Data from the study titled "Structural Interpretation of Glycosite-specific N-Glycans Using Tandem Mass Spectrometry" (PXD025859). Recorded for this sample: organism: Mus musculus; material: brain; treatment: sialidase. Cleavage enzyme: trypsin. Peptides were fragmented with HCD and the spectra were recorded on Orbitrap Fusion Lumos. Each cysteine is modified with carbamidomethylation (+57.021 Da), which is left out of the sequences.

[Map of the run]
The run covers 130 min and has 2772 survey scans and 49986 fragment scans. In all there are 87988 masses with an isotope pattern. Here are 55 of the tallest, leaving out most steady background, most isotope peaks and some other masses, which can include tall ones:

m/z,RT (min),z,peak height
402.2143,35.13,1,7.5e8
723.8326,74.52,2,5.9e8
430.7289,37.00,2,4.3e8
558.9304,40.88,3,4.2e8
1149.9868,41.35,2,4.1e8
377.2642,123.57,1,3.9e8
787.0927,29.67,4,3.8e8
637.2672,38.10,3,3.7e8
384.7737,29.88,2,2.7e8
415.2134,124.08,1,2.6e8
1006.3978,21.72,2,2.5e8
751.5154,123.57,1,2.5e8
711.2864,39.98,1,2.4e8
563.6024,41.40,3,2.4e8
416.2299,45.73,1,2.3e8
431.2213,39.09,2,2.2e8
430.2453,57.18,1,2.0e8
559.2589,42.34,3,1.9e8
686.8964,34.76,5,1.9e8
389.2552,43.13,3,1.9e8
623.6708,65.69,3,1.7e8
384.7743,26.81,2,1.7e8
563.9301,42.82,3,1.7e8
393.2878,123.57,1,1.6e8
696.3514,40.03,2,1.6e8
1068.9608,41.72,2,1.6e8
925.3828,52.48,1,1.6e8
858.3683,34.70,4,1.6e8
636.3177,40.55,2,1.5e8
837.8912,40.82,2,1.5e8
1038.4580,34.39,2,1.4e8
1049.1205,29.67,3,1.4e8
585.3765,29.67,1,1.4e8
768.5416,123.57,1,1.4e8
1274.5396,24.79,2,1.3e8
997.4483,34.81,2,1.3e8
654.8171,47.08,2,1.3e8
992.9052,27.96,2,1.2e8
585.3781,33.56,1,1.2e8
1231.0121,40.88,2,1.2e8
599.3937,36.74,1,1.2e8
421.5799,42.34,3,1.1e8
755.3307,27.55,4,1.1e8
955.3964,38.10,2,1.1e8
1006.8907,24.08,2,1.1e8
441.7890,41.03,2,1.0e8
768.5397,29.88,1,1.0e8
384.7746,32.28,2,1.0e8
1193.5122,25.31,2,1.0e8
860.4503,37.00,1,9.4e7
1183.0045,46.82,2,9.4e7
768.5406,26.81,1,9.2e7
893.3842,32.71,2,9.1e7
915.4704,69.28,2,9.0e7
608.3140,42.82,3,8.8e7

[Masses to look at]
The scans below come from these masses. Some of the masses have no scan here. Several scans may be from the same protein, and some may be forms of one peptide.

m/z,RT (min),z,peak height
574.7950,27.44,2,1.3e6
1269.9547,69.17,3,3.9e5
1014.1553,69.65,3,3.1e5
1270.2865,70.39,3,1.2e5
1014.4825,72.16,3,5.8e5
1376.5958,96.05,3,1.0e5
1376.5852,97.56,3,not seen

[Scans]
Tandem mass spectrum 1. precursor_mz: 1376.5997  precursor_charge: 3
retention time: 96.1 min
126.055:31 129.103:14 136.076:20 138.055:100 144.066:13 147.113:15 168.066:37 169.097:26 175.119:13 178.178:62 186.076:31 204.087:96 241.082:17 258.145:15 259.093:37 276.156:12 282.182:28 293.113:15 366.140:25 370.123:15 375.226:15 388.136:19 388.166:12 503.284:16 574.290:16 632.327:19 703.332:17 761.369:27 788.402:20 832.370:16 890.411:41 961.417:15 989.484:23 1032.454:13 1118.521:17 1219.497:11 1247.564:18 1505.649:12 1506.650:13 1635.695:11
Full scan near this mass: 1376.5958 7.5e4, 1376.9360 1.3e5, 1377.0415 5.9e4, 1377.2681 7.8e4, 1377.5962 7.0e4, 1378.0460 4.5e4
Peak annotations: 147.113 = y1, 276.156 = y2, 375.226 = y3, 503.284 = y4, 632.327 = y5, 761.369 = y6, 890.411 = y7, 989.484 = y8, 1118.521 = y9, 1247.564 = y10, 1505.649 = y12, 388.166 = b4, 1032.454 = b10, 129.103 = y1-H2O, 258.145 = y2-H2O, 282.182 = internal LPA, 370.123 = internal EEE-H2O, 388.136 = internal EEE, 574.290 = internal PALYE, 703.332 = internal PALYEE, 136.076 = Imm-Y, 1506.650 = y12 isotope
Peptide: GMQAMDGEVLLPALYEEEEEEEEEEEEVEEEQVEK with an M+1 precursor
Certainty: 0.90
Other contenders: none close
From: Coiled-coil domain containing 136 (Ccdc136, E9QP94)

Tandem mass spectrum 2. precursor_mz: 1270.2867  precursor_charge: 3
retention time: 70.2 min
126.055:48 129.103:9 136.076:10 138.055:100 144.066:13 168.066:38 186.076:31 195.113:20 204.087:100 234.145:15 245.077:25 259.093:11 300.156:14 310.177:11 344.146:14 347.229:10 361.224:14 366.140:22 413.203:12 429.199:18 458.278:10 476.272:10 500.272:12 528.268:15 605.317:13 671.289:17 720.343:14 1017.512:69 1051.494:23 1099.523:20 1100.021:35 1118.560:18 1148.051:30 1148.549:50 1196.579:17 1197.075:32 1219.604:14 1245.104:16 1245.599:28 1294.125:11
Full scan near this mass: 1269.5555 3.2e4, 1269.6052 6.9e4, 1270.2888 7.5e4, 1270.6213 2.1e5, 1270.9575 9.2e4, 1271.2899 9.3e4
Peak annotations: 234.145 = y2, 347.229 = y3, 476.272 = y4, 605.317 = y5, 720.343 = y6, 1017.512 = y9, 1118.560 = y10, 1219.604 = y11, 1051.494 = y19(2+), 1100.021 = y20(2+), 1148.549 = y21(2+), 1197.075 = y22(2+), 1245.599 = y23(2+), 1294.125 = y24(2+), 300.156 = b3, 429.199 = b4, 528.268 = b5, 129.103 = y1-H2O, 500.272 = a5, 344.146 = internal DEV, 413.203 = internal PSLD, 671.289 = internal PSLDEE
Peptide: ALDEVTSSQPPPPPPPPPPTQ[Deamidated]EAQ[Deamidated]ETTPSLDEELSK
Certainty: 0.40
Other contenders: ALDEVTSSQPPPPPPPPPPTQEAQ[Deamidated]ETTPSLDEELSK with an M+1 precursor 0.35; ALDEVTSSQ[Deamidated]PPPPPPPPPPTQ[Deamidated]EAQETTPSLDEELSK 0.05; ALDEVTSSQ[Deamidated]PPPPPPPPPPTQEAQ[Deamidated]ETTPSLDEELSK 0.05
From: Drebrin (Dbn1, Q9QXS6)

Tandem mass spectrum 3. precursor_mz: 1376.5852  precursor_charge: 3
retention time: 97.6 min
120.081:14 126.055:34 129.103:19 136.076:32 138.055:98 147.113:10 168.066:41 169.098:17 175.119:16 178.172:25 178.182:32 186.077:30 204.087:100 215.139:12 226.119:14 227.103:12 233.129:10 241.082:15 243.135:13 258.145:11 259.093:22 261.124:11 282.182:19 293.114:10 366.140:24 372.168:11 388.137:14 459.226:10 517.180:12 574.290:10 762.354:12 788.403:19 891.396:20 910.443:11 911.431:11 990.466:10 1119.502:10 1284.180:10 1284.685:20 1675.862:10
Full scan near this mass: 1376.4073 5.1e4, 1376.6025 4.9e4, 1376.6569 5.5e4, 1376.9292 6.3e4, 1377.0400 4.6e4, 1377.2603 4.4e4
Peak annotations: 147.113 = y1, 762.354 = y6, 891.396 = y7, 990.466 = y8, 1119.502 = y9, 129.103 = y1-H2O, 258.145 = y2-H2O, 136.076 = Imm-Y
Peptide: GMQAMDGEVLLPALYEEEEEEEEEEEEVEEEQ[Deamidated]VEK
Certainty: 0.55
Other contenders: none close
From: Coiled-coil domain containing 136 (Ccdc136, E9QP94), if the peptide is right

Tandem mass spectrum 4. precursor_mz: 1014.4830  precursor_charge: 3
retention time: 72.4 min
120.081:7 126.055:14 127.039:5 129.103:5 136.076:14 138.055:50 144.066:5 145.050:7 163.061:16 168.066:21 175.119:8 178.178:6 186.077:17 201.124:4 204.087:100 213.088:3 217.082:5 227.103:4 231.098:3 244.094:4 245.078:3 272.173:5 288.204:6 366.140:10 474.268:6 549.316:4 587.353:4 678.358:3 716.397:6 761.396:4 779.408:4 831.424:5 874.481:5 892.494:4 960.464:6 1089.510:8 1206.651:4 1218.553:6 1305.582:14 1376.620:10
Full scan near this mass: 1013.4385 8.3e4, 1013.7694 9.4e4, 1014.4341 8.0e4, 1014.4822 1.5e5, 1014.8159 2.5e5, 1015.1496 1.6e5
Peak annotations: 175.119 = y1, 288.204 = y2, 474.268 = y4, 587.353 = y5, 716.397 = y6, 831.424 = y7, 960.464 = y8, 1089.510 = y9, 1218.553 = y10, 1305.582 = y11, 1376.620 = y12, 549.316 = b5, 678.358 = b6, 779.408 = b7, 892.494 = b8, 1206.651 = b11, 761.396 = b7-H2O, 874.481 = b8-H2O
Peptide: AVQHLQ[Deamidated]TISNLSENQ[Deamidated]ASEEEDELGELR
Certainty: 0.40
Other contenders: AVQHLQ[Deamidated]TISNLSEN[Deamidated]QASEEEDELGELR 0.25; AVQHLQ[Deamidated]TISNLSENQASEEEDELGELR with an M+1 precursor 0.25
From: Protein phosphatase 1 regulatory subunit 1B (Ppp1r1b, Q60829)

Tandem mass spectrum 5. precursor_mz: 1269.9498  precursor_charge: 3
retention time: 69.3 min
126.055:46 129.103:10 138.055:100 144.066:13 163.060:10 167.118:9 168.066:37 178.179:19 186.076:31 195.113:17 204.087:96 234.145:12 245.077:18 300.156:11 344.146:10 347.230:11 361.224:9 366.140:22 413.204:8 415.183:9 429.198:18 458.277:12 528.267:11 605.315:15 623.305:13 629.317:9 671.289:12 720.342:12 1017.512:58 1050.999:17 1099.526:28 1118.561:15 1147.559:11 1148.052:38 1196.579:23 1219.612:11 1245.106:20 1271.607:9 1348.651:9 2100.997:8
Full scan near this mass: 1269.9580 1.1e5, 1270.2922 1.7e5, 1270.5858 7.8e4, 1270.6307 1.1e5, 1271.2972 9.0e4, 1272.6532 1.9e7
Peak annotations: 234.145 = y2, 347.230 = y3, 605.315 = y5, 720.342 = y6, 1017.512 = y9, 1118.561 = y10, 1219.612 = y11, 1348.651 = y12, 2100.997 = y19, 1050.999 = y19(2+), 1099.526 = y20(2+), 1148.052 = y21(2+), 1196.579 = y22(2+), 1245.106 = y23(2+), 300.156 = b3, 429.198 = b4, 528.267 = b5, 629.317 = b6, 129.103 = y1-H2O, 167.118 = b2-H2O, 344.146 = internal DEV, 413.204 = internal PSLD, 671.289 = internal PSLDEE
Peptide: ALDEVTSSQPPPPPPPPPPTQ[Deamidated]EAQETTPSLDEELSK
Certainty: 0.45
Other contenders: ALDEVTSSQPPPPPPPPPPTQEAQ[Deamidated]ETTPSLDEELSK 0.40
The peaks do not settle the modification site.
From: Drebrin (Dbn1, Q9QXS6)

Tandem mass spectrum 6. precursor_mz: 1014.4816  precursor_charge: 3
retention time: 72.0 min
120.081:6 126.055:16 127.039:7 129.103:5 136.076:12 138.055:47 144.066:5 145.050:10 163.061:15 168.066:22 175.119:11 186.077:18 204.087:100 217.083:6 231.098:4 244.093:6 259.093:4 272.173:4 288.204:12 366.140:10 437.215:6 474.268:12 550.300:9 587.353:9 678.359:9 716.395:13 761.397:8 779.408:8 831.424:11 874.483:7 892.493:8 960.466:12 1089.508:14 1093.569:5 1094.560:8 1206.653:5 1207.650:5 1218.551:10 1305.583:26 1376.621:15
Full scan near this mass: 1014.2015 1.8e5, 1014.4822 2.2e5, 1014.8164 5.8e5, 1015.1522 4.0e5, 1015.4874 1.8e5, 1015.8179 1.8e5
Peak annotations: 175.119 = y1, 288.204 = y2, 474.268 = y4, 587.353 = y5, 716.395 = y6, 831.424 = y7, 960.466 = y8, 1089.508 = y9, 1218.551 = y10, 1305.583 = y11, 1376.621 = y12, 437.215 = b4, 550.300 = b5, 678.359 = b6, 779.408 = b7, 892.493 = b8, 1093.569 = b10, 1206.653 = b11, 761.397 = b7-H2O, 874.483 = b8-H2O, 217.083 = internal SE, 231.098 = internal EE-CO, 244.093 = internal EN, 259.093 = internal EE, 1207.650 = b11 isotope
Peptide: AVQ[Deamidated]HLQTISNLSENQ[Deamidated]ASEEEDELGELR
Certainty: 0.45
Other contenders: AVQ[Deamidated]HLQTISNLSEN[Deamidated]QASEEEDELGELR 0.25; AVQ[Deamidated]HLQTISNLSENQASEEEDELGELR with an M+1 precursor 0.15; AVQ[Deamidated]HLQTISN[Deamidated]LSENQASEEEDELGELR 0.05
From: Protein phosphatase 1 regulatory subunit 1B (Ppp1r1b, Q60829)

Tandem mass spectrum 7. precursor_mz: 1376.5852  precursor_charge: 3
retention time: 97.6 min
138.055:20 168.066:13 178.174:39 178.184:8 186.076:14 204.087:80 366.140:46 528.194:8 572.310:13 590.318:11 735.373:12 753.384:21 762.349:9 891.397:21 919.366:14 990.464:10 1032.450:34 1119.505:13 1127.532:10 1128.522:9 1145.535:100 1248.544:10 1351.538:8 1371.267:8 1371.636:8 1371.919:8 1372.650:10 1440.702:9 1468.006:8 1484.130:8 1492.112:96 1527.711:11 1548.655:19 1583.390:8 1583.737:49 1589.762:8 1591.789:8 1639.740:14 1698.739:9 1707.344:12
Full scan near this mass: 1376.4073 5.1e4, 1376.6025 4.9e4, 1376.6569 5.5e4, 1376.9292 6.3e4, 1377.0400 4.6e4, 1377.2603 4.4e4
Peak annotations: 762.349 = y6, 891.397 = y7, 990.464 = y8, 1119.505 = y9, 1248.544 = y10, 1492.112 = y24(2+), 1548.655 = y25(2+), 919.366 = b9, 1032.450 = b10, 1145.535 = b11, 1589.762 = b15, 1127.532 = b11-H2O
Peptide: GMQAMDGEVLLPALYEEEEEEEEEEEEVEEEQ[Deamidated]VEK
Certainty: 0.85
Other contenders: none close
From: Coiled-coil domain containing 136 (Ccdc136, E9QP94)

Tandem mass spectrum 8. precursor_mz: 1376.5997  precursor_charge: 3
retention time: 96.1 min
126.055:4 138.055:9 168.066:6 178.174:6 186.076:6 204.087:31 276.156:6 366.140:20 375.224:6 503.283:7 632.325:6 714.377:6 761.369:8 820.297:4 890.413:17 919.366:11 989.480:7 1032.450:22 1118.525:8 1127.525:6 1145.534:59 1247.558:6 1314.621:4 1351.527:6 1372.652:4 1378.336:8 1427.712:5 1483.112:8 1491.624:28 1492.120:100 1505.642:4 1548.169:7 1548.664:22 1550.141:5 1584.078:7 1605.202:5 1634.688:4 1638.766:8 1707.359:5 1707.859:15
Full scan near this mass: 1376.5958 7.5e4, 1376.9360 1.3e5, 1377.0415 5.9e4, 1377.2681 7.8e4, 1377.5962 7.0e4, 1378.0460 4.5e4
Peak annotations: 276.156 = y2, 375.224 = y3, 503.283 = y4, 632.325 = y5, 761.369 = y6, 890.413 = y7, 989.480 = y8, 1118.525 = y9, 1247.558 = y10, 1505.642 = y12, 1634.688 = y13, 1491.624 = y24(2+), 1548.169 = y25(2+), 820.297 = b8, 919.366 = b9, 1032.450 = b10, 1145.534 = b11, 1483.112 = y24-NH3(2+), 1127.525 = b11-H2O, 1492.120 = y24(2+) isotope, 1548.664 = y25(2+) isotope
Peptide: GMQAMDGEVLLPALYEEEEEEEEEEEEVEEEQVEK with an M+1 precursor
Certainty: 0.90
Other contenders: none close
From: Coiled-coil domain containing 136 (Ccdc136, E9QP94)

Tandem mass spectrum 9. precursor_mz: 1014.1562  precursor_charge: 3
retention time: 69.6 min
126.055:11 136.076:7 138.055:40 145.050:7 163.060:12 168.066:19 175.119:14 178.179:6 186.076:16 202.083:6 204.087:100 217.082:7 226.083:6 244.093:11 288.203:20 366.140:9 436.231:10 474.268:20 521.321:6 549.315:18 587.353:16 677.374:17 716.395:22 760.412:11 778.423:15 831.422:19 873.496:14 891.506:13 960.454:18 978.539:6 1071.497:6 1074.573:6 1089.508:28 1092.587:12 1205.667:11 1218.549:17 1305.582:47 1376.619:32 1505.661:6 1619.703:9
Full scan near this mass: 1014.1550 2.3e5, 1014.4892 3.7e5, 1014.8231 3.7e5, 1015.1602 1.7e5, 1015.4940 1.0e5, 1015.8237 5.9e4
Peak annotations: 175.119 = y1, 288.203 = y2, 474.268 = y4, 587.353 = y5, 716.395 = y6, 831.422 = y7, 1089.508 = y9, 1218.549 = y10, 1305.582 = y11, 1376.619 = y12, 1505.661 = y13, 1619.703 = y14, 436.231 = b4, 549.315 = b5, 677.374 = b6, 778.423 = b7, 891.506 = b8, 978.539 = b9, 1092.587 = b10, 1205.667 = b11, 1071.497 = y9-H2O, 760.412 = b7-H2O, 873.496 = b8-H2O, 1074.573 = b10-H2O, 521.321 = a5, 202.083 = internal SN, 217.082 = internal SE, 226.083 = internal EN-H2O, 244.093 = internal EN
Peptide: AVQHLQTISNLSENQ[Deamidated]ASEEEDELGELR
Certainty: 0.90
Other contenders: AVQHLQTISNLSEN[Deamidated]QASEEEDELGELR 0.10
The peaks do not settle the modification site.
From: Protein phosphatase 1 regulatory subunit 1B (Ppp1r1b, Q60829)

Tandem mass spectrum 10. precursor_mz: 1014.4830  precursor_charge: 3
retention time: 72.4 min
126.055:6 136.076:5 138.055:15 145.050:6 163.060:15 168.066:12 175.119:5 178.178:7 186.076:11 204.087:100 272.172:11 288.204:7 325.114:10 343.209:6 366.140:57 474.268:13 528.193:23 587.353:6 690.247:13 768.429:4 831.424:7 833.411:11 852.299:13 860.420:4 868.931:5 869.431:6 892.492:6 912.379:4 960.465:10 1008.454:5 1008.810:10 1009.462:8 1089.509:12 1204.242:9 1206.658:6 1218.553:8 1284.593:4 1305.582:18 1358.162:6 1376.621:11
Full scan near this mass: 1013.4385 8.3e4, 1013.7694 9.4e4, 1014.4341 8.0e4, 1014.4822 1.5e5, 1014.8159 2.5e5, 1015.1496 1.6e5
Peak annotations: 175.119 = y1, 288.204 = y2, 474.268 = y4, 587.353 = y5, 831.424 = y7, 960.465 = y8, 1089.509 = y9, 1218.553 = y10, 1305.582 = y11, 1376.621 = y12, 892.492 = b8, 1206.658 = b11, 833.411 = b15(2+), 868.931 = b16(2+), 1284.593 = b23(2+), 860.420 = b16-NH3(2+), 1008.810 = precursor-NH3(3+), 869.431 = b16(2+) isotope
Peptide: AVQHLQ[Deamidated]TISNLSENQ[Deamidated]ASEEEDELGELR
Certainty: 0.30
Other contenders: AVQ[Deamidated]HLQTISNLSENQ[Deamidated]ASEEEDELGELR 0.20; AVQHLQ[Deamidated]TISNLSEN[Deamidated]QASEEEDELGELR 0.20; AVQ[Deamidated]HLQTISNLSEN[Deamidated]QASEEEDELGELR 0.15
The peaks do not settle the modification site.
From: Protein phosphatase 1 regulatory subunit 1B (Ppp1r1b, Q60829), if the peptide is right

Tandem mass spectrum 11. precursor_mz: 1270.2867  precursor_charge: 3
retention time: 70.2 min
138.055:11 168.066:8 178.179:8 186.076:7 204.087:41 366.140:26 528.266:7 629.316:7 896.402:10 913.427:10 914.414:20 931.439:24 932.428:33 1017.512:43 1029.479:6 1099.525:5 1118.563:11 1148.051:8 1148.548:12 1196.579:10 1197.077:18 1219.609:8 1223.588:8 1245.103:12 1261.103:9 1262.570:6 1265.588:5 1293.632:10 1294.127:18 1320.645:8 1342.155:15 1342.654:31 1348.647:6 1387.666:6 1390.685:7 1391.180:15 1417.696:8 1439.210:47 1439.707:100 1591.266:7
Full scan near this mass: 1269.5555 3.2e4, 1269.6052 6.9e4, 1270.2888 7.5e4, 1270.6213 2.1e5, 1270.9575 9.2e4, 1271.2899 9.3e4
Peak annotations: 1017.512 = y9, 1118.563 = y10, 1219.609 = y11, 1348.647 = y12, 1099.525 = y20(2+), 1148.051 = y21(2+), 1196.579 = y22(2+), 1245.103 = y23(2+), 1293.632 = y24(2+), 1342.155 = y25(2+), 1390.685 = y26(2+), 1439.210 = y27(2+), 528.266 = b5, 629.316 = b6, 932.428 = b9, 1029.479 = b10, 1223.588 = b12, 1320.645 = b13, 1417.696 = b14, 914.414 = b9-H2O, 1148.548 = y21(2+) isotope, 1197.077 = y22(2+) isotope, 1294.127 = y24(2+) isotope, 1342.654 = y25(2+) isotope, 1391.180 = y26(2+) isotope, 1439.707 = y27(2+) isotope
Peptide: ALDEVTSSQ[Deamidated]PPPPPPPPPPTQ[Deamidated]EAQETTPSLDEELSK
Certainty: 0.30
Other contenders: ALDEVTSSQ[Deamidated]PPPPPPPPPPTQEAQ[Deamidated]ETTPSLDEELSK 0.25; ALDEVTSSQPPPPPPPPPPTQEAQ[Deamidated]ETTPSLDEELSK with an M+1 precursor 0.25
From: Drebrin (Dbn1, Q9QXS6), if the peptide is right

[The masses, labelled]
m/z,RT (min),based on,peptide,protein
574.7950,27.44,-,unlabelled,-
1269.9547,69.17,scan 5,ALDEVTSSQPPPPPPPPPPTQ[Deamidated]EAQETTPSLDEELSK (site uncertain),Dbn1
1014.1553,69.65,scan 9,AVQHLQTISNLSENQ[Deamidated]ASEEEDELGELR (site uncertain),Ppp1r1b
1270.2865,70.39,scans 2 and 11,ALDEVTSSQPPPPPPPPPPTQ[Deamidated]EAQ[Deamidated]ETTPSLDEELSK (modification uncertain),Dbn1
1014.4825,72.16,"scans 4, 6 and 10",AVQ[Deamidated]HLQTISNLSENQ[Deamidated]ASEEEDELGELR (modification uncertain),Ppp1r1b
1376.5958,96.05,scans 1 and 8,GMQAMDGEVLLPALYEEEEEEEEEEEEVEEEQVEK with an M+1 precursor,Ccdc136
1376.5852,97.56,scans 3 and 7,GMQAMDGEVLLPALYEEEEEEEEEEEEVEEEQ[Deamidated]VEK,Ccdc136